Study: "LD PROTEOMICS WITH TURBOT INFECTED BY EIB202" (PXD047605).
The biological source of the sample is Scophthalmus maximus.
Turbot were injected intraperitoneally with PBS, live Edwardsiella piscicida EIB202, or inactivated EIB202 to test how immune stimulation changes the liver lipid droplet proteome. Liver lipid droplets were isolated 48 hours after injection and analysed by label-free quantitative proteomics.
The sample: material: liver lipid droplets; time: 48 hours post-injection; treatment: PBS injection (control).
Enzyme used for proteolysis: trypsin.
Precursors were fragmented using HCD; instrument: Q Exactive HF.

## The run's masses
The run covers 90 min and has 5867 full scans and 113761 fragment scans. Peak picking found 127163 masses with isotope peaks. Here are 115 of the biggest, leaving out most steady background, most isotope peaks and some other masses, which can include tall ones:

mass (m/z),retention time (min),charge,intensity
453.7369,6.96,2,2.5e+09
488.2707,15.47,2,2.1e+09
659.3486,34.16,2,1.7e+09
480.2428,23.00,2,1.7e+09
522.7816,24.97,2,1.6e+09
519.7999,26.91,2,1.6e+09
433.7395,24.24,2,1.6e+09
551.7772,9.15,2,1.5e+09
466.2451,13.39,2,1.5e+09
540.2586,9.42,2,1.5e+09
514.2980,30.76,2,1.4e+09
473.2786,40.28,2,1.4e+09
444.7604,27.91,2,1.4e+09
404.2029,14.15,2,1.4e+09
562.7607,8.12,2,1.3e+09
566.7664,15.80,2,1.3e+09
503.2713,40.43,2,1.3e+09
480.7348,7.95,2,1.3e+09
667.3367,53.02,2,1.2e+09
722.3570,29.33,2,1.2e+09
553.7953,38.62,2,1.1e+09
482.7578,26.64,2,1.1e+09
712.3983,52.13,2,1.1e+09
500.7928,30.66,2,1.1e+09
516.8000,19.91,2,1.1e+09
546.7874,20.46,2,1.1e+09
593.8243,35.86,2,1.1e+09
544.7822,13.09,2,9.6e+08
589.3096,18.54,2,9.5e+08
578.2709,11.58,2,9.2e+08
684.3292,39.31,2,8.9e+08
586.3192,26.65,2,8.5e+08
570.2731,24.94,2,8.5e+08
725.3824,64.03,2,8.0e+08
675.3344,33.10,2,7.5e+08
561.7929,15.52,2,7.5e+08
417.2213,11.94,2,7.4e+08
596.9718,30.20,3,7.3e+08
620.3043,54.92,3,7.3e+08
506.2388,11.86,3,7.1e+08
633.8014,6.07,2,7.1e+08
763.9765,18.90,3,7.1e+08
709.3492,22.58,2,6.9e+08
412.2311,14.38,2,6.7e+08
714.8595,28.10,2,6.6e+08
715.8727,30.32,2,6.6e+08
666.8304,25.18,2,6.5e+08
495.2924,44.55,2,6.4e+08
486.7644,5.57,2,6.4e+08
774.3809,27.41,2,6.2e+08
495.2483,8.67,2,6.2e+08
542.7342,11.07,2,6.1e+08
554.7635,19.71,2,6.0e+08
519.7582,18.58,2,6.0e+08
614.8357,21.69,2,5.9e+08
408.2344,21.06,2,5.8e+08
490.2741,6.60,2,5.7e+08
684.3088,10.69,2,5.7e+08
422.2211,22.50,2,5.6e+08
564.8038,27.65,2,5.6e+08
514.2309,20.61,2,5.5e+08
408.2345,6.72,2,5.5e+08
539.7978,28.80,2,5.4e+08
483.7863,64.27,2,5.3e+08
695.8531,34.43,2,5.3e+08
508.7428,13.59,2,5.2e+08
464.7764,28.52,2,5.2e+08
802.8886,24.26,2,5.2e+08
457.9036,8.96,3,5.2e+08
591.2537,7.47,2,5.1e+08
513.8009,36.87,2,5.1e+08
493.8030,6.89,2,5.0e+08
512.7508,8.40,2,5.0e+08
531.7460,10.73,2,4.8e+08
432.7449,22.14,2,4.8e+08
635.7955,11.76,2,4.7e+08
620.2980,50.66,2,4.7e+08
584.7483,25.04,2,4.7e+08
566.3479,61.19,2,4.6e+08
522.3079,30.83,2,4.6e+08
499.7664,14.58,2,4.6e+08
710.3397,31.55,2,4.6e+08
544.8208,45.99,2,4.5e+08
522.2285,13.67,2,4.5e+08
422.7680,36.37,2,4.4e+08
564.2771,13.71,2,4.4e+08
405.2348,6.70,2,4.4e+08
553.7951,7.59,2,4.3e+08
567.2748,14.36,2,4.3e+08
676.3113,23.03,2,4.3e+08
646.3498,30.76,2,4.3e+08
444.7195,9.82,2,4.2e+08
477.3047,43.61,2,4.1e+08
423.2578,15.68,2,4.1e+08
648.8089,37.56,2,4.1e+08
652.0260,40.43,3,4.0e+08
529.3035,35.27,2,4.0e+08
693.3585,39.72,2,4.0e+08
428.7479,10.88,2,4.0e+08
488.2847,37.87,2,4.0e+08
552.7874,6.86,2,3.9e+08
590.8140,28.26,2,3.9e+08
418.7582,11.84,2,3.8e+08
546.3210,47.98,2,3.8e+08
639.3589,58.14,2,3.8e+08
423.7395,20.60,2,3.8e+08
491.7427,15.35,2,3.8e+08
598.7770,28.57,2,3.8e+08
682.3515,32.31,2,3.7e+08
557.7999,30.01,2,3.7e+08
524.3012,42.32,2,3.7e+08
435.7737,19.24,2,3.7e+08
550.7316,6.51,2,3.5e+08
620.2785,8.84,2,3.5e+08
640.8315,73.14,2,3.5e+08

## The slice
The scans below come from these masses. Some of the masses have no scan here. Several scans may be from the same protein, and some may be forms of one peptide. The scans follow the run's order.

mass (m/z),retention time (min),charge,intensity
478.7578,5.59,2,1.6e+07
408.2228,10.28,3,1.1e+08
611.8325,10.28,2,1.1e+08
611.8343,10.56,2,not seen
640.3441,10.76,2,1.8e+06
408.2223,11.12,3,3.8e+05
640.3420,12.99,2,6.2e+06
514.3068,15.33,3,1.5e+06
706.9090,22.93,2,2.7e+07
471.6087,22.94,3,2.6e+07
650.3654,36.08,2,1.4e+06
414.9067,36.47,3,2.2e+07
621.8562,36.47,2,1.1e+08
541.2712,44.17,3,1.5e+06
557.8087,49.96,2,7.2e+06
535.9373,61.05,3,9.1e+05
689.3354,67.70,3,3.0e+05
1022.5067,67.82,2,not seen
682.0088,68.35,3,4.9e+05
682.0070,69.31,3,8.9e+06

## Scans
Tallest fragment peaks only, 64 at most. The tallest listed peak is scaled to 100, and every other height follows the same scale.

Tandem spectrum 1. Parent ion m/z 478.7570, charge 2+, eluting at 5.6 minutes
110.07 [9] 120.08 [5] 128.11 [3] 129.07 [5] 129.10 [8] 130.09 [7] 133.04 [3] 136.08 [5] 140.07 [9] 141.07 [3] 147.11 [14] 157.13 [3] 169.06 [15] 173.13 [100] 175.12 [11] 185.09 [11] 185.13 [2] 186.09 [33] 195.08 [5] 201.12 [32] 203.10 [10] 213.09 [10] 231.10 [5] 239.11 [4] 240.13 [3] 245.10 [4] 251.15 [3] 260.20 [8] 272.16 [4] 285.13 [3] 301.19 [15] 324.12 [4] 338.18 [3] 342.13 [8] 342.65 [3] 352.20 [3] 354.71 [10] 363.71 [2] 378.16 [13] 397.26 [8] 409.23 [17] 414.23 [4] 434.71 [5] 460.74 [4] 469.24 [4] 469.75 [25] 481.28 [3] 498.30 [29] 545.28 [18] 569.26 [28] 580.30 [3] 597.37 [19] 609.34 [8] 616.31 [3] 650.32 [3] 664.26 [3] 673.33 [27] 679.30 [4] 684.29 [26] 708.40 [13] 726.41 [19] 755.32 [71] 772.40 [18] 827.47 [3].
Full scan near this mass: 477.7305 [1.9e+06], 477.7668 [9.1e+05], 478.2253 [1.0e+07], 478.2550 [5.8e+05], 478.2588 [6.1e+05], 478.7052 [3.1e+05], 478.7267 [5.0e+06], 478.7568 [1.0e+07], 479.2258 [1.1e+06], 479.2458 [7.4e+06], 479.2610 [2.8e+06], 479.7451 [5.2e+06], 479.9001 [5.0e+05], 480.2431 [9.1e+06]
Interpretation: ETEVTHLK 0.99
Labelled peaks:
  147.11 y(1)
  260.20 y(2)
  397.26 y(3)
  498.30 y(4)
  597.37 y(5)
  726.41 y(6)
  363.71 y(6)²⁺
  414.23 y(7)²⁺
  231.10 b(2)
  129.10 y(1)-H2O
  130.09 y(1)-NH3
  481.28 y(4)-NH3
  708.40 y(6)-H2O
  354.71 y(6)-H2O²⁺
  213.09 b(2)-H2O
  342.13 b(3)-H2O
  679.30 b(6)-H2O
  203.10 a(2)
  469.75 p-H2O²⁺
  338.18 internal-VTH
  352.20 internal-THL
  110.07 Imm-H
Likely interfering peptide: SLADC[+57.0215]PHR, charge 2, m/z 478.22; its peaks: y(1) 175.12, b(2) 201.12, b(3) 272.16, y(3) 409.23, y(4) 569.26, y(5) 684.29, y(6) 755.32

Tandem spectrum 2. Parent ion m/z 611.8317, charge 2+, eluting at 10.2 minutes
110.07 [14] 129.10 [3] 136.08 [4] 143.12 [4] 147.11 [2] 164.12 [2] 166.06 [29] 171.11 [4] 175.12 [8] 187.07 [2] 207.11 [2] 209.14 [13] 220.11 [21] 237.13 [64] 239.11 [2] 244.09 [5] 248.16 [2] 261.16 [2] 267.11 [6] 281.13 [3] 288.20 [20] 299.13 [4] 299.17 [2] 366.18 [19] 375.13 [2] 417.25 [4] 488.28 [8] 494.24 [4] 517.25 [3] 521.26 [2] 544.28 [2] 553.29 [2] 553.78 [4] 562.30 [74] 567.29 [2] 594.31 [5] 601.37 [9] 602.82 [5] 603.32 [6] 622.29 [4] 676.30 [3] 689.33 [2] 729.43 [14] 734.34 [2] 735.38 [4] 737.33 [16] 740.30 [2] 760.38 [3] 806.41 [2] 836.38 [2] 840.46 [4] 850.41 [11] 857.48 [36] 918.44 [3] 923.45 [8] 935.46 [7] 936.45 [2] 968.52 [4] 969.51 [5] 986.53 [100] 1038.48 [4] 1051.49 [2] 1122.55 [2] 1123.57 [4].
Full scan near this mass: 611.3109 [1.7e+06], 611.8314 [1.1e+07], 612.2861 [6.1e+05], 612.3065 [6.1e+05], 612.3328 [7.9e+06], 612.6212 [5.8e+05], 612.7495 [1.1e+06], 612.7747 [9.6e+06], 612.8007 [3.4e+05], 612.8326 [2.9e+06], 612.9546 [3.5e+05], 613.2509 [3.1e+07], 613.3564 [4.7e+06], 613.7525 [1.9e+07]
Interpretation: VHEQQLAEIR 0.99
Labelled peaks:
  175.12 y(1)
  288.20 y(2)
  417.25 y(3)
  488.28 y(4)
  601.37 y(5)
  729.43 y(6)
  857.48 y(7)
  986.53 y(8)
  562.30 y(9)²⁺
  237.13 b(2)
  366.18 b(3)
  494.24 b(4)
  622.29 b(5)
  735.38 b(6)
  806.41 b(7)
  935.46 b(8)
  840.46 y(7)-NH3
  968.52 y(8)-H2O
  969.51 y(8)-NH3
  553.29 y(9)-H2O²⁺
  553.78 y(9)-NH3²⁺
  209.14 a(2)
  602.82 p-H2O²⁺
  239.11 internal-HE-CO
  267.11 internal-HE
  110.07 Imm-H
  603.32 p-H2O²⁺ 13C
Likely interfering peptide: ADGMISEASDTK, charge 2, m/z 612.77; its peaks: y(1) 147.11, b(2) 187.07, b(3) 244.09, y(2) 248.16, b(4) 375.13, y(5) 521.26, y(7) 737.33, y(8) 850.41, y(10) 1038.48

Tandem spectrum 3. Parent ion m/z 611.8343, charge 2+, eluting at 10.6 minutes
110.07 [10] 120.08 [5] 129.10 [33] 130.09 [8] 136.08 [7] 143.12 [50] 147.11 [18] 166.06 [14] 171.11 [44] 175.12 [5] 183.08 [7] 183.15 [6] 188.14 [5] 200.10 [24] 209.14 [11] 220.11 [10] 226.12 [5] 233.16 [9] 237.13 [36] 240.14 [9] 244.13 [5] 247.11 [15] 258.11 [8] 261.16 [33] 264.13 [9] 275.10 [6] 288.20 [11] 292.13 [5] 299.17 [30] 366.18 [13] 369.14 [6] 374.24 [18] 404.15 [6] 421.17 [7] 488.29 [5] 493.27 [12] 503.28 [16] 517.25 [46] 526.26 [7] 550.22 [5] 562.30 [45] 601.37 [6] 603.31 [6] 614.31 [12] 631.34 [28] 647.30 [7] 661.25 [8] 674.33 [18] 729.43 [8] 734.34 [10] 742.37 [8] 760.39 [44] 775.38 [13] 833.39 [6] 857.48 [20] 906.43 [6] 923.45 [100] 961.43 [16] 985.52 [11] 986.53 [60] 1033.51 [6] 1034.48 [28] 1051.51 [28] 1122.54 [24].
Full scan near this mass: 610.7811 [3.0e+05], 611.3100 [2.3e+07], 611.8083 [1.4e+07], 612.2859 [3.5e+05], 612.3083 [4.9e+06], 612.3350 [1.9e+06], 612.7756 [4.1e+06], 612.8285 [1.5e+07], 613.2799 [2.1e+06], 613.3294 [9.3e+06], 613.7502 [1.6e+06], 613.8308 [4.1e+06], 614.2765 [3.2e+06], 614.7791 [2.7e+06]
Same precursor as scan 2 and at about the same time. Shared peaks include that scan's y(1), y(2), y(4), y(5), y(6), y(7), y(8) and y(9)²⁺.
Interpretation: VHEQQLAEIR 0.90
Labelled peaks:
  175.12 y(1)
  288.20 y(2)
  488.29 y(4)
  601.37 y(5)
  729.43 y(6)
  857.48 y(7)
  986.53 y(8)
  562.30 y(9)²⁺
  237.13 b(2)
  366.18 b(3)
  209.14 a(2)
  603.31 p-NH3²⁺
  110.07 Imm-H
Likely interfering peptide: VAQYEQELNK, charge 2, m/z 611.31; its peaks: y(1) 147.11, b(2) 171.11, y(2) 261.16, b(3) 299.17, y(3) 374.24, y(4) 503.28, y(5) 631.34, y(6) 760.39, y(7) 923.45, y(8) 1051.51, y(9) 1122.54

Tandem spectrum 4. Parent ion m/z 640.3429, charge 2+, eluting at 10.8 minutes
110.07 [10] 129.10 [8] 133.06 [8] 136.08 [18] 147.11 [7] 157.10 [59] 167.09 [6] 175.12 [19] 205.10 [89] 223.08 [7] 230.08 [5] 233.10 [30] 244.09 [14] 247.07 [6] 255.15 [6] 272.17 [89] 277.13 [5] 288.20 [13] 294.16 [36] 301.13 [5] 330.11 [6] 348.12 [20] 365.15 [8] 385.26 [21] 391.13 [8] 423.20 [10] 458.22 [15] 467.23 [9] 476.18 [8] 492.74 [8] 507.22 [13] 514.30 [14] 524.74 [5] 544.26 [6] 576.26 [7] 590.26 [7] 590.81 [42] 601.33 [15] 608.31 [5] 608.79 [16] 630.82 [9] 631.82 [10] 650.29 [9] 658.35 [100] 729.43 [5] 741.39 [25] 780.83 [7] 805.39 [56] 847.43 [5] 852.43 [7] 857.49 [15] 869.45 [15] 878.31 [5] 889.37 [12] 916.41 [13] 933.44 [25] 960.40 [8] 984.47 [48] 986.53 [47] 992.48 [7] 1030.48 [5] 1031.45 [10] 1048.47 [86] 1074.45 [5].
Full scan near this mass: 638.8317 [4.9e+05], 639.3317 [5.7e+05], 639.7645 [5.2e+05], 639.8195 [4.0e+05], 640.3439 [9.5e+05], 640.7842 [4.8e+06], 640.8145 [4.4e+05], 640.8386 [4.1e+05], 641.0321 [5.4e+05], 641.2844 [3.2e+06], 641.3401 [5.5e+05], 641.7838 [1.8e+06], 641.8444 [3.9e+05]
Against scan 3, this peptide measures about 57.02 Da heavier. Recurring here: that scan's y(1), y(2), y(6), y(7) and y(8). Shifted by that mass, divided by the ion's charge: scan 3's b(2) to 294.16, b(3) to 423.20, y(9)²⁺ to 590.81.
Interpretation: VH[+57.0215]EQQLAEIR 0.75
Labelled peaks:
  175.12 y(1)
  288.20 y(2)
  729.43 y(6)
  857.49 y(7)
  986.53 y(8)
  590.81 y(9)²⁺
  294.16 b(2)
  423.20 b(3)
  992.48 b(8)
  110.07 Imm-H

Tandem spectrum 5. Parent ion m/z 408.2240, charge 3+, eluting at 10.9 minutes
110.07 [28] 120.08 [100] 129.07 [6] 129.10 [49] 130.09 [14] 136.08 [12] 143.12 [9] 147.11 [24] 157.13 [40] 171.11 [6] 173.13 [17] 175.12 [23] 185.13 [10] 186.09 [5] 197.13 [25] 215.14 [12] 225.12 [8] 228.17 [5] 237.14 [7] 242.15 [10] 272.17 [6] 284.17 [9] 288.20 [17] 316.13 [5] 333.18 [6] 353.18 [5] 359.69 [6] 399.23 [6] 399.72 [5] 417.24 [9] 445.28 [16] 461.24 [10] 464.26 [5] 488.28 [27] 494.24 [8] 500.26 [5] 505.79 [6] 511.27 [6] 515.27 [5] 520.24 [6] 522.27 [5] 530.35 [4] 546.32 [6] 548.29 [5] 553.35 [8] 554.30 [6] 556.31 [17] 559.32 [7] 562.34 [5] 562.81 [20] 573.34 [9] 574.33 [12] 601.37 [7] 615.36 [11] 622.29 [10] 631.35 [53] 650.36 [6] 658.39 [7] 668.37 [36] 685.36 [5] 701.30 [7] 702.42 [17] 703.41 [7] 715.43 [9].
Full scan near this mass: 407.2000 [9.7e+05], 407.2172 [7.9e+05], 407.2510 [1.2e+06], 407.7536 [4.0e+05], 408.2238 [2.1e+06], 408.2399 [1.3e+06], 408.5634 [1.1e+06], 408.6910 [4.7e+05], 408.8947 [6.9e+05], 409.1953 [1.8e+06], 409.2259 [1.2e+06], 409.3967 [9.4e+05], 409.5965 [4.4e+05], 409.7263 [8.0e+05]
Same neutral mass as scan 2, in a different charge state. Shared peaks include scan 2's b(2), b(4), b(5), y(1), y(2), y(3), y(4) and y(5).
Interpretation: VHEQQLAEIR 0.99
Labelled peaks:
  175.12 y(1)
  288.20 y(2)
  417.24 y(3)
  488.28 y(4)
  601.37 y(5)
  237.14 b(2)
  494.24 b(4)
  622.29 b(5)
  110.07 Imm-H

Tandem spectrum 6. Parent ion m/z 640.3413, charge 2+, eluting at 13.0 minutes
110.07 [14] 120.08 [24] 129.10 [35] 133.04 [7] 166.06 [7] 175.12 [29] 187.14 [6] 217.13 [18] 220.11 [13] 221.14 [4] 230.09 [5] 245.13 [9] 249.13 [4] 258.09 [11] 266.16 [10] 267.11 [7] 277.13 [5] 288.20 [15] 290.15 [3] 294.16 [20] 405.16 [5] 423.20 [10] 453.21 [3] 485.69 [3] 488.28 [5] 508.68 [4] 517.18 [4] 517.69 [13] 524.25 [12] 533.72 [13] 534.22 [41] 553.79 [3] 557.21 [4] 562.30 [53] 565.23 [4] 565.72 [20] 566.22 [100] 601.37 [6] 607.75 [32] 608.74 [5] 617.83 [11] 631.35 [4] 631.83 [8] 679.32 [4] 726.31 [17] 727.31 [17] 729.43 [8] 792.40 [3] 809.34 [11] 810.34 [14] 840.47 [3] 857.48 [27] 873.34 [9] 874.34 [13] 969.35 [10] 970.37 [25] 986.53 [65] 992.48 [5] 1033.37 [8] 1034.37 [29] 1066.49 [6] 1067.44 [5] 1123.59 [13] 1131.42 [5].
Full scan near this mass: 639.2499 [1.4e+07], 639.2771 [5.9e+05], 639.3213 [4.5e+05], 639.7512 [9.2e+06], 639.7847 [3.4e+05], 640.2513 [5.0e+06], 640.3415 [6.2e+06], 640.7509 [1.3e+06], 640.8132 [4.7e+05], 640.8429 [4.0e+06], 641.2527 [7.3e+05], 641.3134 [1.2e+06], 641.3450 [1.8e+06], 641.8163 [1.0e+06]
Compared with scan 3, the neutral mass is about 57.01 Da heavier. The peaks in common include scan 3's y(1), y(2), y(4), y(5), y(6), y(7), y(8) and y(9)²⁺. Shifted by that mass: scan 3's b(2) to 294.16, b(3) to 423.20.
Interpretation: [+57.0215]-VHEQQLAEIR 0.80
Labelled peaks:
  175.12 y(1)
  288.20 y(2)
  488.28 y(4)
  601.37 y(5)
  729.43 y(6)
  857.48 y(7)
  986.53 y(8)
  1123.59 y(9)
  562.30 y(9)²⁺
  294.16 b(2)
  423.20 b(3)
  679.32 b(5)
  792.40 b(6)
  992.48 b(8)
  840.47 y(7)-NH3
  553.79 y(9)-NH3²⁺
  129.10 a(1)
  266.16 a(2)
  631.83 p-NH3²⁺
  110.07 Imm-H

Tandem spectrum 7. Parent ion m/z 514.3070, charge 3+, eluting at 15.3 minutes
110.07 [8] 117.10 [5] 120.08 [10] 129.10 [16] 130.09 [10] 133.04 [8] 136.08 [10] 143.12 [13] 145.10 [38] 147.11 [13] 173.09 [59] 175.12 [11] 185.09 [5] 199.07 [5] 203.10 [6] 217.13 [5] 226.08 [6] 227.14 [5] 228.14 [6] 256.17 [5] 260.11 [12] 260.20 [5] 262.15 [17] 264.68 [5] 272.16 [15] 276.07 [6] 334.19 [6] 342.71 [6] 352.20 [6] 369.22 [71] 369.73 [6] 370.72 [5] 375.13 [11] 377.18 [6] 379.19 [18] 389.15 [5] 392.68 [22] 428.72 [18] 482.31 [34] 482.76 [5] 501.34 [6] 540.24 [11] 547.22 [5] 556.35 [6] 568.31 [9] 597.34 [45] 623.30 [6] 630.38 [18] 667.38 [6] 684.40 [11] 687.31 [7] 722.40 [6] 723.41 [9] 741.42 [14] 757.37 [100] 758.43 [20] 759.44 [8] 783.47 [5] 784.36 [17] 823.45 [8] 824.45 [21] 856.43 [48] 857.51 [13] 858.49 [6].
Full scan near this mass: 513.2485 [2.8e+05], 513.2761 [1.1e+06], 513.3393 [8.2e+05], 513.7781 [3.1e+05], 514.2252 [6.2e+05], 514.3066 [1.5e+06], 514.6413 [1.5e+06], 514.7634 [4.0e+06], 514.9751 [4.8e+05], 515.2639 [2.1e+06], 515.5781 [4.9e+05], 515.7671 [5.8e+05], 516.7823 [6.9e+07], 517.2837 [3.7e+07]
Interpretation: KKAEVQVQELQLK 0.99
Labelled peaks:
  147.11 y(1)
  260.20 y(2)
  501.34 y(4)
  630.38 y(5)
  857.51 y(7)
  129.10 b(2)²⁺
  556.35 b(5)
  684.40 b(6)
  342.71 b(6)²⁺
  783.47 b(7)
  130.09 y(1)-NH3
  741.42 y(6)-NH3
  370.72 y(6)-H2O²⁺
  667.38 b(6)-NH3
  334.19 b(6)-NH3²⁺
Likely interfering peptide: TAVC[+57.0215]DIPPR, charge 2, m/z 514.76; its peaks: b(2) 173.09, b(3) 272.16, y(3) 369.22, y(4) 482.31, b(5) 547.22, y(5) 597.34, y(6) 757.37, y(7) 856.43

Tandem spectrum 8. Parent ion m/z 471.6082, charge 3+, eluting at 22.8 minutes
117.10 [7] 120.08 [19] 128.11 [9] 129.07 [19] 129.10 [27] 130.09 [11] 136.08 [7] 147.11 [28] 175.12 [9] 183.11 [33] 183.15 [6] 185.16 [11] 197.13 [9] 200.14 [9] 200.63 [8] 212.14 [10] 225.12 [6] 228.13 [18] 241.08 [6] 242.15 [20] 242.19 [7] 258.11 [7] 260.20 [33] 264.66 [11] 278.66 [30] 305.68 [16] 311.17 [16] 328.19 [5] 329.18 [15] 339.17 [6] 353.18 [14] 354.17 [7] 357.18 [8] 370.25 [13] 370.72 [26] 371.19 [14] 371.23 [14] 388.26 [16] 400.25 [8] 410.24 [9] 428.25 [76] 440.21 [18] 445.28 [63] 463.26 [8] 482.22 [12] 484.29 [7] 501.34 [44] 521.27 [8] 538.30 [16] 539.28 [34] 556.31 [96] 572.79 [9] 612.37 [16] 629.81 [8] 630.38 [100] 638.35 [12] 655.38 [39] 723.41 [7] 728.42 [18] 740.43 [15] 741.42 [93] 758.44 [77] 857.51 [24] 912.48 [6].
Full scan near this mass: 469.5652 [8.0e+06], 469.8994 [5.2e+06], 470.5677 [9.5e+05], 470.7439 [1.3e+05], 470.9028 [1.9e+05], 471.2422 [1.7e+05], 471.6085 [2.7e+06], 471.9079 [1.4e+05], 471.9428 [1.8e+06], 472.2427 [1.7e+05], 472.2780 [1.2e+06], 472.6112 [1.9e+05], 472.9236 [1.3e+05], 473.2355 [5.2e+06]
Relative to scan 7, the neutral mass is about 128.10 Da lighter. Recurring here: that scan's y(1), y(2), y(4), y(5) and y(7). Moved by the same mass, divided by the ion's charge: that scan's b(5) to 428.25 (b(4) here), b(6) to 556.31 (b(5) here), b(6)²⁺ to 278.66 (b(5)²⁺ here), b(7) to 655.38 (b(6) here).
Interpretation: KAEVQVQELQLK 0.99
Labelled peaks:
  147.11 y(1)
  260.20 y(2)
  388.26 y(3)
  501.34 y(4)
  630.38 y(5)
  758.44 y(6)
  857.51 y(7)
  200.14 b(2)
  329.18 b(3)
  428.25 b(4)
  556.31 b(5)
  278.66 b(5)²⁺
  655.38 b(6)
  328.19 b(6)²⁺
  912.48 b(8)
  129.10 y(1)-H2O
  130.09 y(1)-NH3
  242.19 y(2)-H2O
  370.25 y(3)-H2O
  371.23 y(3)-NH3
  612.37 y(5)-H2O
  740.43 y(6)-H2O
  741.42 y(6)-NH3
  370.72 y(6)-H2O²⁺
  484.29 y(8)-H2O²⁺
  183.11 b(2)-NH3
  311.17 b(3)-H2O
  410.24 b(4)-H2O
  538.30 b(5)-H2O
  539.28 b(5)-NH3
  638.35 b(6)-NH3
  400.25 a(4)
  228.13 internal-VQ
  242.15 internal-LQ
  258.11 internal-QE
  339.17 internal-EVQ-H2O
  353.18 internal-QEL-H2O
  357.18 internal-EVQ
  371.19 internal-QEL

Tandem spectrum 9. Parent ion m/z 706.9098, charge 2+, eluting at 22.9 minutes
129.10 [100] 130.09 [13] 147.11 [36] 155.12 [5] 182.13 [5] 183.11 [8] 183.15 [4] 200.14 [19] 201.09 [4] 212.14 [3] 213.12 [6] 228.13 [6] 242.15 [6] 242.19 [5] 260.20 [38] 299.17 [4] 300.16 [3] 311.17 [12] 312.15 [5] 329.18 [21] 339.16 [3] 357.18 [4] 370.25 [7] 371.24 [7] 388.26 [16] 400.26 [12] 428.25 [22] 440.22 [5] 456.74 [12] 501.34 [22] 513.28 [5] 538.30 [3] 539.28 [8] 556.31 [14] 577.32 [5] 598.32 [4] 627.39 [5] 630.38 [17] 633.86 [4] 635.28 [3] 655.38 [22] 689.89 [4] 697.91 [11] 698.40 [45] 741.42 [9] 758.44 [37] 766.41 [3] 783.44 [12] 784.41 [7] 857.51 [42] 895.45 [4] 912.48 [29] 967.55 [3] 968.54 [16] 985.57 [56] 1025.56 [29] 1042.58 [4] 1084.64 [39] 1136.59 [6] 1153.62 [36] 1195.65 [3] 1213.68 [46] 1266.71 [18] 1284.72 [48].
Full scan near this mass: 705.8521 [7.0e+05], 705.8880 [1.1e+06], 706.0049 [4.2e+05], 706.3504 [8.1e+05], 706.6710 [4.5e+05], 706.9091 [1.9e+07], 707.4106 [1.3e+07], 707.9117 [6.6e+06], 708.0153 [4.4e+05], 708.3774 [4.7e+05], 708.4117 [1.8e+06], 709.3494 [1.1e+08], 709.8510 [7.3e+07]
Same neutral mass as scan 8, at another charge and at about the same time. Recurring here: that scan's b(8), y(1), y(2), y(3), y(4), y(5), y(6) and y(7).
Interpretation: KAEVQVQELQLK 0.99
Labelled peaks:
  147.11 y(1)
  260.20 y(2)
  388.26 y(3)
  501.34 y(4)
  630.38 y(5)
  758.44 y(6)
  857.51 y(7)
  985.57 y(8)
  1084.64 y(9)
  1213.68 y(10)
  1284.72 y(11)
  200.14 b(2)
  329.18 b(3)
  428.25 b(4)
  556.31 b(5)
  655.38 b(6)
  783.44 b(7)
  912.48 b(8)
  456.74 b(8)²⁺
  1025.56 b(9)
  513.28 b(9)²⁺
  1153.62 b(10)
  577.32 b(10)²⁺
  1266.71 b(11)
  633.86 b(11)²⁺
  129.10 y(1)-H2O
  130.09 y(1)-NH3
  242.19 y(2)-H2O
  370.25 y(3)-H2O
  741.42 y(6)-NH3
  967.55 y(8)-H2O
  968.54 y(8)-NH3
  182.13 b(2)-H2O
  183.11 b(2)-NH3
  311.17 b(3)-H2O
  312.15 b(3)-NH3
  538.30 b(5)-H2O
  539.28 b(5)-NH3
  766.41 b(7)-NH3
  895.45 b(8)-NH3
  1136.59 b(10)-NH3
  400.26 a(4)
  627.39 a(6)
  697.91 p-H2O²⁺
  698.40 p-NH3²⁺
  201.09 internal-AE
  228.13 internal-VQ
  242.15 internal-LQ
  300.16 internal-AEV
  339.16 internal-EVQ-H2O
  357.18 internal-EVQ

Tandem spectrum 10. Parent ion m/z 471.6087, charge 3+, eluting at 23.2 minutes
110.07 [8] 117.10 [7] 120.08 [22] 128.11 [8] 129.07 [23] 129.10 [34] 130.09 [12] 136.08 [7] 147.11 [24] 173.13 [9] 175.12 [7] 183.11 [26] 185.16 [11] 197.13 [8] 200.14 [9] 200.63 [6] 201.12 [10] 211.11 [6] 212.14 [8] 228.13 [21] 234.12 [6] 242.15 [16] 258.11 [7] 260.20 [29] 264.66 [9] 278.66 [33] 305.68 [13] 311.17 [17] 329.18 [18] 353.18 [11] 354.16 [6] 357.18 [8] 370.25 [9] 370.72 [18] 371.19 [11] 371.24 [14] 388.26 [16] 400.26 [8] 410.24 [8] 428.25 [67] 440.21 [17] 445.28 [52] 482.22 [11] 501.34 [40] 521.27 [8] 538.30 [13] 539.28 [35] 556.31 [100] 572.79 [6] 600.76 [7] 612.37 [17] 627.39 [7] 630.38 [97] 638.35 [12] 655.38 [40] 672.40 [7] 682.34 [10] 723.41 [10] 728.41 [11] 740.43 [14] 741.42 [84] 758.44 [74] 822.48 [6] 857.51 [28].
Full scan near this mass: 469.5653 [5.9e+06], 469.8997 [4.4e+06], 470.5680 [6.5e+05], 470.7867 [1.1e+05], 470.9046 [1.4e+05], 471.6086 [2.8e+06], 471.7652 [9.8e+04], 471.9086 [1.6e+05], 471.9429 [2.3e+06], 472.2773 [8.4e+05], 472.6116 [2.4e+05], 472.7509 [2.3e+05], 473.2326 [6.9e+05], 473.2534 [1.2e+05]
Same neutral mass as scan 9, in a different charge state and at about the same time. Recurring here: scan 9's b(6), y(1), y(2), y(3), y(4), y(5), y(6) and y(7).
Interpretation: KAEVQVQELQLK 0.99
Labelled peaks:
  147.11 y(1)
  260.20 y(2)
  388.26 y(3)
  501.34 y(4)
  630.38 y(5)
  758.44 y(6)
  857.51 y(7)
  200.14 b(2)
  329.18 b(3)
  428.25 b(4)
  556.31 b(5)
  278.66 b(5)²⁺
  655.38 b(6)
  129.10 y(1)-H2O
  130.09 y(1)-NH3
  370.25 y(3)-H2O
  612.37 y(5)-H2O
  740.43 y(6)-H2O
  741.42 y(6)-NH3
  370.72 y(6)-H2O²⁺
  183.11 b(2)-NH3
  311.17 b(3)-H2O
  410.24 b(4)-H2O
  538.30 b(5)-H2O
  539.28 b(5)-NH3
  638.35 b(6)-NH3
  400.26 a(4)
  228.13 internal-VQ
  242.15 internal-LQ
  258.11 internal-QE
  353.18 internal-QEL-H2O
  357.18 internal-EVQ
  371.19 internal-QEL

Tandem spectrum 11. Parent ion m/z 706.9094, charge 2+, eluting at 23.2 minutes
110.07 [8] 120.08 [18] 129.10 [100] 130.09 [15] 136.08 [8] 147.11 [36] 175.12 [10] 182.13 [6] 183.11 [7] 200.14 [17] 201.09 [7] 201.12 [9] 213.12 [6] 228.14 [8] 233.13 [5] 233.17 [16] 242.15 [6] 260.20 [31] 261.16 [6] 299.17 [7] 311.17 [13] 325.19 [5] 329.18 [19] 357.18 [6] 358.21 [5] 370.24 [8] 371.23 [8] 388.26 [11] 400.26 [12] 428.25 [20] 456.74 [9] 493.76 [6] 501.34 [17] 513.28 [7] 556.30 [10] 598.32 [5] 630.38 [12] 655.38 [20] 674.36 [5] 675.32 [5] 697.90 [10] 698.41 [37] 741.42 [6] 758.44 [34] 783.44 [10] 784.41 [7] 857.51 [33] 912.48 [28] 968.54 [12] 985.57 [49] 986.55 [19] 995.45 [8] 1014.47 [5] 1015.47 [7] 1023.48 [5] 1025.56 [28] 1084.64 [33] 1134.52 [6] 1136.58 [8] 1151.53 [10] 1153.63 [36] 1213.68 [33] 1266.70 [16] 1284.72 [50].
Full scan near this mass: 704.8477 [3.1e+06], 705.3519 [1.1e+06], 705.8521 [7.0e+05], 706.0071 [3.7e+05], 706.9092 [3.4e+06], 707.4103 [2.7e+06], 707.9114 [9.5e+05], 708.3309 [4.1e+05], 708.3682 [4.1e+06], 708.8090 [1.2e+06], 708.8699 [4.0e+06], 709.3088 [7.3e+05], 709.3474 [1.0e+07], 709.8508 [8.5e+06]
Same neutral mass as scan 10, at another charge and at about the same time. The peaks in common include scan 10's b(6), y(1), y(2), y(3), y(4), y(5), y(6) and y(7).
Interpretation: KAEVQVQELQLK 0.99
Labelled peaks:
  147.11 y(1)
  260.20 y(2)
  388.26 y(3)
  501.34 y(4)
  630.38 y(5)
  758.44 y(6)
  857.51 y(7)
  985.57 y(8)
  1084.64 y(9)
  1213.68 y(10)
  1284.72 y(11)
  200.14 b(2)
  329.18 b(3)
  428.25 b(4)
  556.30 b(5)
  655.38 b(6)
  783.44 b(7)
  912.48 b(8)
  456.74 b(8)²⁺
  1025.56 b(9)
  513.28 b(9)²⁺
  1153.63 b(10)
  1266.70 b(11)
  129.10 y(1)-H2O
  130.09 y(1)-NH3
  370.24 y(3)-H2O
  371.23 y(3)-NH3
  741.42 y(6)-NH3
  968.54 y(8)-NH3
  182.13 b(2)-H2O
  183.11 b(2)-NH3
  311.17 b(3)-H2O
  400.26 a(4)
  697.90 p-H2O²⁺
  201.09 internal-AE
  228.14 internal-VQ
  242.15 internal-LQ
  357.18 internal-EVQ

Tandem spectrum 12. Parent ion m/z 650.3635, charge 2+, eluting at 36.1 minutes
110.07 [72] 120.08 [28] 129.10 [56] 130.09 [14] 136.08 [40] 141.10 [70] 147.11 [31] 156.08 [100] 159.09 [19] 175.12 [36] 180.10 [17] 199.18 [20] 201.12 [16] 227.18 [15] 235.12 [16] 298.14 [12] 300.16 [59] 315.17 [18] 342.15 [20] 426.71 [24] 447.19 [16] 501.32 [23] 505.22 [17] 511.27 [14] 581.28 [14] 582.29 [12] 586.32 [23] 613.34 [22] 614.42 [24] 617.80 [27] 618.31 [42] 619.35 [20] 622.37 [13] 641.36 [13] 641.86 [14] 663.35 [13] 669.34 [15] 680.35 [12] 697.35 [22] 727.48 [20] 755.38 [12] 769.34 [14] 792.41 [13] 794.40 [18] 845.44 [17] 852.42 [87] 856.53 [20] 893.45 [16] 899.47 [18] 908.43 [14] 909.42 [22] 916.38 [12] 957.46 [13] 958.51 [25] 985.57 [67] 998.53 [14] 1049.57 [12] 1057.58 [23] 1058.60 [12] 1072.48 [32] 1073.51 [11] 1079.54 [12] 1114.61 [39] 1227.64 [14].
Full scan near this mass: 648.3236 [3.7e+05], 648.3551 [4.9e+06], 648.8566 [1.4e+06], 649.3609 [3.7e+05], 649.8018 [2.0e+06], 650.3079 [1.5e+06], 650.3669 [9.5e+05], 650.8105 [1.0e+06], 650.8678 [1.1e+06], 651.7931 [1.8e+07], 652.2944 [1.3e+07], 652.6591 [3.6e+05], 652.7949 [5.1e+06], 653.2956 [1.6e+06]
Interpretation: K[+57.0215]EEELLAALAR 0.35; KE[+57.0215]EELLAALAR 0.25; [+57.0215]-KEEELLAALAR 0.20
Positional isomers that this scan does not fully resolve.
Labelled peaks (first sequence):
  175.12 y(1)
  501.32 y(5)
  727.48 y(7)
  856.53 y(8)
  985.57 y(9)
  1114.61 y(10)
  315.17 b(2)
  298.14 b(2)-NH3
  641.86 p-NH3²⁺

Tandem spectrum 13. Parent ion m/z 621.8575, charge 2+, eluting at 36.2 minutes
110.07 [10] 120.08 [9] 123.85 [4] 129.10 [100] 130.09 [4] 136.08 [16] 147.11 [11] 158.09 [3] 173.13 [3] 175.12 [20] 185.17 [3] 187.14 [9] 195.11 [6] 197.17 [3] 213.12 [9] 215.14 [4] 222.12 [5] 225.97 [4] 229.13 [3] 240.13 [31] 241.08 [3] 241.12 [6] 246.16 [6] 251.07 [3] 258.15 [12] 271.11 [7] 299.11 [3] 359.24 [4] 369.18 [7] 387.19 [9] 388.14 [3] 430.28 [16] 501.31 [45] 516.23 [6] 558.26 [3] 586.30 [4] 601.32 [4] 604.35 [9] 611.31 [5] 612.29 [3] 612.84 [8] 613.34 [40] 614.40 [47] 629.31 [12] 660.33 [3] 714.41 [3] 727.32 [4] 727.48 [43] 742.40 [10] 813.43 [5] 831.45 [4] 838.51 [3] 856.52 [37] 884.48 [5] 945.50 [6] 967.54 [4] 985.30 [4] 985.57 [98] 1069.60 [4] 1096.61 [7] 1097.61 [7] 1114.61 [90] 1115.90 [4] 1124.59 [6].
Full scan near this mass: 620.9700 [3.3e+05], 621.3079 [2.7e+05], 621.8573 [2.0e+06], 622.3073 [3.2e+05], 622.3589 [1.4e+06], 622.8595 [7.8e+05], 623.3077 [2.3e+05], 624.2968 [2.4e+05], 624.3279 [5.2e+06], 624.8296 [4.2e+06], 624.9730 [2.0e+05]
Interpretation: KEEELLAALAR 0.99
Labelled peaks:
  175.12 y(1)
  246.16 y(2)
  359.24 y(3)
  430.28 y(4)
  501.31 y(5)
  614.40 y(6)
  727.48 y(7)
  856.52 y(8)
  985.57 y(9)
  1114.61 y(10)
  258.15 b(2)
  387.19 b(3)
  516.23 b(4)
  629.31 b(5)
  742.40 b(6)
  813.43 b(7)
  884.48 b(8)
  158.09 y(1)-NH3
  229.13 y(2)-NH3
  838.51 y(8)-H2O
  1096.61 y(10)-H2O
  240.13 b(2)-H2O
  241.12 b(2)-NH3
  369.18 b(3)-H2O
  611.31 b(5)-H2O
  612.29 b(5)-NH3
  601.32 a(5)
  714.41 a(6)
  612.84 p-H2O²⁺
  613.34 p-NH3²⁺
  388.14 internal-EEE
  1097.61 y(10)-H2O 13C

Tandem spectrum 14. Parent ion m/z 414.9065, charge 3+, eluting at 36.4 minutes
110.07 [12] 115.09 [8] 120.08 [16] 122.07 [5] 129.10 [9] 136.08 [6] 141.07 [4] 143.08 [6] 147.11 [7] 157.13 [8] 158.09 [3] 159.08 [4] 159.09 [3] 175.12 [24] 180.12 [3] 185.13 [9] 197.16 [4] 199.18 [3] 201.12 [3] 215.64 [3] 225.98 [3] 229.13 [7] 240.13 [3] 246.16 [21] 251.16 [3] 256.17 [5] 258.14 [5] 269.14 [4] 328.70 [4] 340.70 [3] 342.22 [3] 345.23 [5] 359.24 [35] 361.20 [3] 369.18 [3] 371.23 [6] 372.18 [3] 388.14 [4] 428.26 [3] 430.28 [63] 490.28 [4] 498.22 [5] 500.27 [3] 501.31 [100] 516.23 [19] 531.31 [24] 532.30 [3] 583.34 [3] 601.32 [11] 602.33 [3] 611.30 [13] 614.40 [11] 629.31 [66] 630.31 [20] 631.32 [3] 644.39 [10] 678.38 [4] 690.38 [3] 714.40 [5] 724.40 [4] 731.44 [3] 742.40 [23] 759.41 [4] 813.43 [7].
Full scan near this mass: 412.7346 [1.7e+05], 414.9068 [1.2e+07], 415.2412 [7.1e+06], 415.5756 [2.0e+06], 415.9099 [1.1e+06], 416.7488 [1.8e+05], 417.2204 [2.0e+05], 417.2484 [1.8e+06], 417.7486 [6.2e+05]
The same neutral mass as scan 13, in a different charge state and at about the same time. The peaks in common include that scan's b(6), b(7), y(1), y(2), y(3), y(4), y(5) and y(6).
Interpretation: KEEELLAALAR 0.99
Labelled peaks:
  175.12 y(1)
  246.16 y(2)
  359.24 y(3)
  180.12 y(3)²⁺
  430.28 y(4)
  215.64 y(4)²⁺
  501.31 y(5)
  251.16 y(5)²⁺
  614.40 y(6)
  258.14 b(2)
  516.23 b(4)
  629.31 b(5)
  742.40 b(6)
  813.43 b(7)
  158.09 y(1)-NH3
  229.13 y(2)-NH3
  342.22 y(3)-NH3
  240.13 b(2)-H2O
  498.22 b(4)-H2O
  611.30 b(5)-H2O
  601.32 a(5)
  714.40 a(6)
  115.09 internal-AA-CO
  143.08 internal-AA
  157.13 internal-LA-CO
  185.13 internal-LA
  256.17 internal-LAA
  372.18 internal-EEL
  388.14 internal-EEE

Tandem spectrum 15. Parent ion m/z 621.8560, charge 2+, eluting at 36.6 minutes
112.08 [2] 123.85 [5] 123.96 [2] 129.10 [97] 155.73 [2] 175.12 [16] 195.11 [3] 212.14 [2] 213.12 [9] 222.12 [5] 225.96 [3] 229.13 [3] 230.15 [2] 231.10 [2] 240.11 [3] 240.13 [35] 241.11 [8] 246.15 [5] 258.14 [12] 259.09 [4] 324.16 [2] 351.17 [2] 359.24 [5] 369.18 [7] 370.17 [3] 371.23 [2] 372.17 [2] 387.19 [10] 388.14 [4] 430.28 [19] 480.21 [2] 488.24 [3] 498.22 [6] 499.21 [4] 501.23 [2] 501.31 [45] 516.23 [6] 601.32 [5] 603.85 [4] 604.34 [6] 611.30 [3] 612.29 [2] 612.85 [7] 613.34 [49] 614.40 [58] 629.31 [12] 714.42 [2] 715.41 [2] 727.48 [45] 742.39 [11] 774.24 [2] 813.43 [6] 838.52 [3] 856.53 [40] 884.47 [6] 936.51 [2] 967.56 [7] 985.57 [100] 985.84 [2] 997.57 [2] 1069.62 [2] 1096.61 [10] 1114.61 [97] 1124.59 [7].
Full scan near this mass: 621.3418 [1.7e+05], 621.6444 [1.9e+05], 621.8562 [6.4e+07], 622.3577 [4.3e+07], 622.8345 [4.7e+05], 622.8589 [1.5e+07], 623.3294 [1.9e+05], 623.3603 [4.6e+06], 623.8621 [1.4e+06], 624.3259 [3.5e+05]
The same neutral mass as scan 14, in a different charge state and at about the same time. The peaks in common include scan 14's b(6), b(7), y(1), y(2), y(3), y(4), y(5) and y(6).
Interpretation: KEEELLAALAR 0.99
Labelled peaks:
  175.12 y(1)
  246.15 y(2)
  359.24 y(3)
  430.28 y(4)
  501.31 y(5)
  614.40 y(6)
  727.48 y(7)
  856.53 y(8)
  985.57 y(9)
  1114.61 y(10)
  258.14 b(2)
  387.19 b(3)
  516.23 b(4)
  629.31 b(5)
  742.39 b(6)
  813.43 b(7)
  884.47 b(8)
  997.57 b(9)
  229.13 y(2)-NH3
  838.52 y(8)-H2O
  967.56 y(9)-H2O
  1096.61 y(10)-H2O
  240.13 b(2)-H2O
  241.11 b(2)-NH3
  369.18 b(3)-H2O
  498.22 b(4)-H2O
  499.21 b(4)-NH3
  611.30 b(5)-H2O
  612.29 b(5)-NH3
  230.15 a(2)
  488.24 a(4)
  601.32 a(5)
  612.85 p-H2O²⁺
  613.34 p-NH3²⁺
  231.10 internal-EE-CO
  259.09 internal-EE
  372.17 internal-EEL
  388.14 internal-EEE

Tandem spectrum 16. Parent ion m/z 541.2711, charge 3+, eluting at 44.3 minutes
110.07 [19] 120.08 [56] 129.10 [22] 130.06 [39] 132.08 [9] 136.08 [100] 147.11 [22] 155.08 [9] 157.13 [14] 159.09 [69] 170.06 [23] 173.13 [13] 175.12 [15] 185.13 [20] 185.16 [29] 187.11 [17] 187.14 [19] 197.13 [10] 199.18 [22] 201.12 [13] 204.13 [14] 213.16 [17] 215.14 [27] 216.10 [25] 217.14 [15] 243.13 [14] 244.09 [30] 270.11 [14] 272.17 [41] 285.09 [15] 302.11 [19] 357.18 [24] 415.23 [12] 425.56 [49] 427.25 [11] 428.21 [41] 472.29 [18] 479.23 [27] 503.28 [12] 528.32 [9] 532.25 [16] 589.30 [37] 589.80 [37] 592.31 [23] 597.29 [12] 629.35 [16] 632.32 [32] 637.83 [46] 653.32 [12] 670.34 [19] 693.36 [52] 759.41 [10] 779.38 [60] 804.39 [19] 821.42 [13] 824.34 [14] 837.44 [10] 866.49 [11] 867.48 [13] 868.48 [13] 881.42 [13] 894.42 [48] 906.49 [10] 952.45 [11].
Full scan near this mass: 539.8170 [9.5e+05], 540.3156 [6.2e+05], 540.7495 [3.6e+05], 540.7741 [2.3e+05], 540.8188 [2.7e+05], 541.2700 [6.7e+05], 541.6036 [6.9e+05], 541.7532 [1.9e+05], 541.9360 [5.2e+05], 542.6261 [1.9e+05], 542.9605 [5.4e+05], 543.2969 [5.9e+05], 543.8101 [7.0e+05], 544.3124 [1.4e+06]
Interpretation: NELAIEMQTLM[+15.9949]QGK 0.99
Labelled peaks:
  147.11 y(1)
  204.13 y(2)
  479.23 y(4)
  592.31 y(5)
  693.36 y(6)
  821.42 y(7)
  952.45 y(8)
  244.09 b(2)
  357.18 b(3)
  428.21 b(4)
  670.34 b(6)
  129.10 y(1)-H2O
  187.11 y(2)-NH3
  415.23 y(4)-CH4SO
  528.32 y(5)-CH4SO
  804.39 y(7)-NH3
  532.25 y(9)-H2O²⁺
  216.10 a(2)
Likely interfering peptide: WDFC[+57.0215]SIPR, charge 2, m/z 540.75; its peaks: y(1) 175.12, y(2) 272.17, b(2) 302.11, y(4) 472.29, y(5) 632.32, y(6) 779.38, y(7) 894.42

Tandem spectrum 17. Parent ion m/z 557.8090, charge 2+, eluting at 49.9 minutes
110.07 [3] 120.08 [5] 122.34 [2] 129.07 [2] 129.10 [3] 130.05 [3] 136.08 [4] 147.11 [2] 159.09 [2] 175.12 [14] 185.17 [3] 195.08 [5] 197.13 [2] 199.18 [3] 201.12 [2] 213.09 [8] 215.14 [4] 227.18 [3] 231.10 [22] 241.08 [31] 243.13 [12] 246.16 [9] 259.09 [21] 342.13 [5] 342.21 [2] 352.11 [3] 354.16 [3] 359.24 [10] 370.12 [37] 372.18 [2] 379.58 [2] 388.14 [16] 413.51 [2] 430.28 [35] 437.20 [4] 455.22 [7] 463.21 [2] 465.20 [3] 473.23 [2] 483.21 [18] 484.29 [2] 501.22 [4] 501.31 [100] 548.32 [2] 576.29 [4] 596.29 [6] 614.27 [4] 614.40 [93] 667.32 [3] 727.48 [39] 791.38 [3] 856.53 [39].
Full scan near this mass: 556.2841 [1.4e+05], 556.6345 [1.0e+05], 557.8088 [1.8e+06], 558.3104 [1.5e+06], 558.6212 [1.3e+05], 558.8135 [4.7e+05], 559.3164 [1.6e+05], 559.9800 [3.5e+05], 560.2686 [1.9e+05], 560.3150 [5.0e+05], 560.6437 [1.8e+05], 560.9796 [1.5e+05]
Against scan 15, this peptide measures about 128.09 Da lighter. Recurring here: that scan's y(1), y(2), y(3), y(4), y(5), y(6), y(7) and y(8). Shifted by that mass: that scan's b(3) to 259.09 (b(2) here), b(4) to 388.14 (b(3) here), b(5) to 501.22 (b(4) here).
Interpretation: EEELLAALAR 0.99
Labelled peaks:
  175.12 y(1)
  246.16 y(2)
  359.24 y(3)
  430.28 y(4)
  501.31 y(5)
  614.40 y(6)
  727.48 y(7)
  856.53 y(8)
  259.09 b(2)
  388.14 b(3)
  501.22 b(4)
  342.21 y(3)-NH3
  484.29 y(5)-NH3
  241.08 b(2)-H2O
  370.12 b(3)-H2O
  483.21 b(4)-H2O
  596.29 b(5)-H2O
  231.10 a(2)
  473.23 a(4)
  199.18 internal-LL-CO
  215.14 internal-EL-CO
  227.18 internal-LL
  243.13 internal-EL
  372.18 internal-EEL

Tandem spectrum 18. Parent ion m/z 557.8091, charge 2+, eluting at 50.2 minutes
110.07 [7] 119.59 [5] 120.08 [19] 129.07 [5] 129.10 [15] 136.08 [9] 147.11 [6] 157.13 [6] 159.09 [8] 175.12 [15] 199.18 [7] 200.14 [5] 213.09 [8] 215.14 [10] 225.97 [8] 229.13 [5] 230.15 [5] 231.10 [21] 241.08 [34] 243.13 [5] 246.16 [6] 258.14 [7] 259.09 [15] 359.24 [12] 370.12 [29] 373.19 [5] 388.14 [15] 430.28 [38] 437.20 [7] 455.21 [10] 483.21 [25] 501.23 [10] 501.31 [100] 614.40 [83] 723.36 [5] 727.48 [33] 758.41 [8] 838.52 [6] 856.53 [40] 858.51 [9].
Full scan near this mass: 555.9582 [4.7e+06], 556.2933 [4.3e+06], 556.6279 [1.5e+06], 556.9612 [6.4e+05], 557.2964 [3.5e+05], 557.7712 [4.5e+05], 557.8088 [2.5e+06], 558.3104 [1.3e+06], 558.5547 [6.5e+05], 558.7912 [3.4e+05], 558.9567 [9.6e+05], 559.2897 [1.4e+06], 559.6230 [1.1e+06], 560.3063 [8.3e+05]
Same precursor as scan 17 and at about the same time. Shared peaks include that scan's y(1), y(2), y(3), y(4), y(5), y(6), y(7) and y(8).
Interpretation: EEELLAALAR 0.99
Labelled peaks:
  175.12 y(1)
  246.16 y(2)
  359.24 y(3)
  430.28 y(4)
  501.31 y(5)
  614.40 y(6)
  727.48 y(7)
  856.53 y(8)
  259.09 b(2)
  388.14 b(3)
  229.13 y(2)-NH3
  838.52 y(8)-H2O
  241.08 b(2)-H2O
  370.12 b(3)-H2O
  483.21 b(4)-H2O
  231.10 a(2)
  215.14 internal-EL-CO
  243.13 internal-EL

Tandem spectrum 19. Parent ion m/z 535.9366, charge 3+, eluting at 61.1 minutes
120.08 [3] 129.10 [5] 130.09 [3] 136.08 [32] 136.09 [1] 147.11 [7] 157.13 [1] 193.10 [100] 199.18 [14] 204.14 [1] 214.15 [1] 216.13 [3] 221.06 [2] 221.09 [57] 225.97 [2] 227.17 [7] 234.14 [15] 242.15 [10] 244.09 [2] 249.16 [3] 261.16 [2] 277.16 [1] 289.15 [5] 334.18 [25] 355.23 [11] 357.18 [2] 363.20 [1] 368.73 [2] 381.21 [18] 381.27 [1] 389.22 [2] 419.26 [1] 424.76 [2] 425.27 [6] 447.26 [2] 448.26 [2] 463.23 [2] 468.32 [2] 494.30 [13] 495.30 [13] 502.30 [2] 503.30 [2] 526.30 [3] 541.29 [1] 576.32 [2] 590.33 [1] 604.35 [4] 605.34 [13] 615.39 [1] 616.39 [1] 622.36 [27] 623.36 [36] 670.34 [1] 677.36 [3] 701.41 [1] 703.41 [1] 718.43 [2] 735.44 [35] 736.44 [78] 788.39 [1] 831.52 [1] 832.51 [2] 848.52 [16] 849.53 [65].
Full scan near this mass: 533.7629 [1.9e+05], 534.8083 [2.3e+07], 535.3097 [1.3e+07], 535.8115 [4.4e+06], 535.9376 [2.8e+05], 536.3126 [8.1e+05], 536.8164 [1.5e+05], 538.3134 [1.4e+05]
Against scan 16, the neutral mass is about 16.00 Da lighter. The peaks in common include scan 16's b(2), b(3), b(6), y(1) and y(2). Moved by the same mass: scan 16's y(4) to 463.23, y(5) to 576.32, y(6) to 677.36.
Interpretation: NELAIEMQTLMQGK 0.90
Labelled peaks:
  147.11 y(1)
  204.14 y(2)
  463.23 y(4)
  576.32 y(5)
  677.36 y(6)
  244.09 b(2)
  357.18 b(3)
  670.34 b(6)
  129.10 y(1)-H2O
  130.09 y(1)-NH3

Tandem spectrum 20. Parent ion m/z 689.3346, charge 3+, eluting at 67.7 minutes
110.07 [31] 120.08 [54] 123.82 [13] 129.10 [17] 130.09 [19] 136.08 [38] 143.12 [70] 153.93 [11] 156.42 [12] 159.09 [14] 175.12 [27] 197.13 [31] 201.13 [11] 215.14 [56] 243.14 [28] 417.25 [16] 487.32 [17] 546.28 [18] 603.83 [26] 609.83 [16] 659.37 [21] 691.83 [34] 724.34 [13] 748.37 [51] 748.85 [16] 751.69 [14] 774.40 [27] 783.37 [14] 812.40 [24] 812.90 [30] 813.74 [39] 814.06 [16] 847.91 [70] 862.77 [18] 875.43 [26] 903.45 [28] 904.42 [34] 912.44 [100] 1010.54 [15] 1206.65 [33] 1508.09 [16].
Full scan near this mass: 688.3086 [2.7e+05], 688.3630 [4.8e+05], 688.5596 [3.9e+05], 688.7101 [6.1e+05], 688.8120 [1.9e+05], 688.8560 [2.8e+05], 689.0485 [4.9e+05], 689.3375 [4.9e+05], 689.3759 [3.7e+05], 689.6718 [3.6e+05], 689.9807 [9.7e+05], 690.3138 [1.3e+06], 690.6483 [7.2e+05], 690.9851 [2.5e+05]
Interpretation: ELEAQISELQEDLELER, carrying a sodium ion in place of a proton (+21.982 Da) at an undetermined site 0.45; ELEAQLSELQEDLELER with a sodium ion in place of a proton (+21.982 Da) (unlocalised) 0.45
These differ only by I and L, which have the same mass.
Labelled peaks (first sequence):
  175.12 y(1)
  417.25 y(3)
  546.28 y(4)
  659.37 y(5)
  774.40 y(6)
  903.45 y(7)
  691.83 y(11)²⁺
  748.37 y(12)²⁺
  812.40 y(13)²⁺
  847.91 y(14)²⁺
  912.44 y(15)²⁺
  243.14 b(2)
  215.14 a(2)
  201.13 internal-IS

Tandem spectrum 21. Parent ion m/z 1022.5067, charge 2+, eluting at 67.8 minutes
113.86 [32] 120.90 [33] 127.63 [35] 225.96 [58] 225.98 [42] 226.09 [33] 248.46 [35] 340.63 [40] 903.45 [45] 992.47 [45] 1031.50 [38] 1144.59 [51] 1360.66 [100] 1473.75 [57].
Interpretation: ELEAQISELQEDLELER 0.45; ELEAQLSELQEDLELER 0.45
These differ only by I and L, which have the same mass.
Labelled peaks (first sequence):
  903.45 y(7)
  1031.50 y(8)
  1144.59 y(9)
  1360.66 y(11)
  1473.75 y(12)

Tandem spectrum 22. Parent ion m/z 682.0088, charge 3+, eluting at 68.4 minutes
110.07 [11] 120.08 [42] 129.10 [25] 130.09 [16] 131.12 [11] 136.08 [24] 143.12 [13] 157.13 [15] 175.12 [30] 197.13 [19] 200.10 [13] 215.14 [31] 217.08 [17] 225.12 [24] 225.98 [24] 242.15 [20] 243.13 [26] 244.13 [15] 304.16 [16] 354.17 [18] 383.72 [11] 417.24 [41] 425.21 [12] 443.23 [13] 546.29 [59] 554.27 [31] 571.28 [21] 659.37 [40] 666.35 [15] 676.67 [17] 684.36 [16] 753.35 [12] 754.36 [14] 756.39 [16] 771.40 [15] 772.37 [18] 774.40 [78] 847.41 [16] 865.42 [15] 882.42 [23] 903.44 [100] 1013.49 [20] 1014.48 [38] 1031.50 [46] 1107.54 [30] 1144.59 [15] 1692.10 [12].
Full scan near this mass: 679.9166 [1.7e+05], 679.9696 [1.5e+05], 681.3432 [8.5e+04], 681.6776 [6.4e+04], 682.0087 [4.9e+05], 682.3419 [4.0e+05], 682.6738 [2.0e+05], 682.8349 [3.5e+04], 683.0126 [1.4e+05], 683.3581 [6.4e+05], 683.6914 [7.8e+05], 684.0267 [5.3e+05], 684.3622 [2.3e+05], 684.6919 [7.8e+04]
Interpretation: ELEAQISELQEDLELER 0.50; ELEAQLSELQEDLELER 0.50
These differ only by I and L, which have the same mass.
Labelled peaks (first sequence):
  175.12 y(1)
  304.16 y(2)
  417.24 y(3)
  546.29 y(4)
  659.37 y(5)
  774.40 y(6)
  903.44 y(7)
  1031.50 y(8)
  1144.59 y(9)
  243.13 b(2)
  571.28 b(5)
  684.36 b(6)
  771.40 b(7)
  756.39 y(6)-H2O
  443.23 y(7)-H2O²⁺
  1013.49 y(8)-H2O
  1014.48 y(8)-NH3
  225.12 b(2)-H2O
  354.17 b(3)-H2O
  425.21 b(4)-H2O
  666.35 b(6)-H2O
  754.36 b(7)-NH3
  882.42 b(8)-H2O
  215.14 a(2)
  200.10 internal-AQ
  217.08 internal-SE
  242.15 internal-QI

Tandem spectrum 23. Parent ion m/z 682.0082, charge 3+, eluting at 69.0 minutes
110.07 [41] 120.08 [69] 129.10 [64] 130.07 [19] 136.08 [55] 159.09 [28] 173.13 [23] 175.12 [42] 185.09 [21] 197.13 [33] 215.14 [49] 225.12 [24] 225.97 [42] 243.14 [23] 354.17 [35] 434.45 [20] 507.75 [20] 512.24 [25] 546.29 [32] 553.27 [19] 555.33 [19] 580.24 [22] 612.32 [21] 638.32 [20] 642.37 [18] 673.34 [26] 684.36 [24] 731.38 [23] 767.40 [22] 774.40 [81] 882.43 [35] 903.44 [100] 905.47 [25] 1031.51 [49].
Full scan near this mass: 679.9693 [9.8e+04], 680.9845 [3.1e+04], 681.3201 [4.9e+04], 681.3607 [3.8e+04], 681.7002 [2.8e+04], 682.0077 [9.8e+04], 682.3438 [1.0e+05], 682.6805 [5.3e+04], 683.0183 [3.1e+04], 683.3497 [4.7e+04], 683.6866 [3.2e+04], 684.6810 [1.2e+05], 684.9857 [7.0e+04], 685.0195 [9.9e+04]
Interpretation: ELEAQISELQEDLELER 0.45; ELEAQLSELQEDLELER 0.45
These differ only by I and L, which have the same mass.
Labelled peaks (first sequence):
  175.12 y(1)
  546.29 y(4)
  774.40 y(6)
  903.44 y(7)
  1031.51 y(8)
  243.14 b(2)
  684.36 b(6)
  225.12 b(2)-H2O
  354.17 b(3)-H2O
  553.27 b(5)-H2O
  882.43 b(8)-H2O
  215.14 a(2)

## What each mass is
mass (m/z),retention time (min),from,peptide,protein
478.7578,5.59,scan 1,ETEVTHLK,Myosin-9 (A0A8D2ZMV8)
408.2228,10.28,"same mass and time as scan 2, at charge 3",VHEQQLAEIR,Myosin-9 (A0A8D2ZMV8)
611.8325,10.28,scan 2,VHEQQLAEIR,Myosin-9 (A0A8D2ZMV8)
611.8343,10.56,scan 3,VHEQQLAEIR,Myosin-9 (A0A8D2ZMV8)
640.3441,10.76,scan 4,VH[+57.0215]EQQLAEIR (uncertain),"Myosin-9 (A0A8D2ZMV8), if the peptide is right"
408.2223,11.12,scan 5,VHEQQLAEIR,Myosin-9 (A0A8D2ZMV8)
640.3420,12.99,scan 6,[+57.0215]-VHEQQLAEIR (uncertain),"Myosin-9 (A0A8D2ZMV8), if the peptide is right"
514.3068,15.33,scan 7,KKAEVQVQELQLK,Myosin-9 (A0A8D2ZMV8)
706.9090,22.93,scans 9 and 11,KAEVQVQELQLK,Myosin-9 (A0A8D2ZMV8)
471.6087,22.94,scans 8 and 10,KAEVQVQELQLK,Myosin-9 (A0A8D2ZMV8)
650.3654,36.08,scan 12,K[+57.0215]EEELLAALAR (only a guess),"Myosin-9 (A0A8D2ZMV8), if the peptide is right"
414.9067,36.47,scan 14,KEEELLAALAR,Myosin-9 (A0A8D2ZMV8)
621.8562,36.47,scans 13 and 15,KEEELLAALAR,Myosin-9 (A0A8D2ZMV8)
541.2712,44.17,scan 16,NELAIEMQTLM[+15.9949]QGK,Myosin-9 (A0A8D2ZMV8)
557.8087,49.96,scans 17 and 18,EEELLAALAR,Myosin-9 (A0A8D2ZMV8)
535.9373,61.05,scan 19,NELAIEMQTLMQGK,Myosin-9 (A0A8D2ZMV8)
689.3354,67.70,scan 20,ELEAQISELQEDLELER with a sodium ion in place of a proton (+21.982 Da); the site is not settled (I or L uncertain),Myosin-9 (A0A8D2ZMV8)
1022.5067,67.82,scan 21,ELEAQISELQEDLELER (I or L uncertain),Myosin-9 (A0A8D2ZMV8)
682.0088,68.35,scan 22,ELEAQISELQEDLELER (I or L uncertain),Myosin-9 (A0A8D2ZMV8)
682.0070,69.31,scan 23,ELEAQISELQEDLELER (I or L uncertain),Myosin-9 (A0A8D2ZMV8)

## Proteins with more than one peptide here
- Scans 1, 2, 3, 5, 7, 8, 9, 10, 11, 13, 14, 15, 16, 17, 18, 19, 20, 21, 22 and 23: 8 peptides of Myosin-9 (LOC118288546, A0A8D2ZMV8). These scans cover residues 1084-1094, 1111-1127, 1169-1176, 1185-1194, 1230-1243 and 1251-1263 of its 1959 residues. Scans 4, 6 and 12 may belong here too.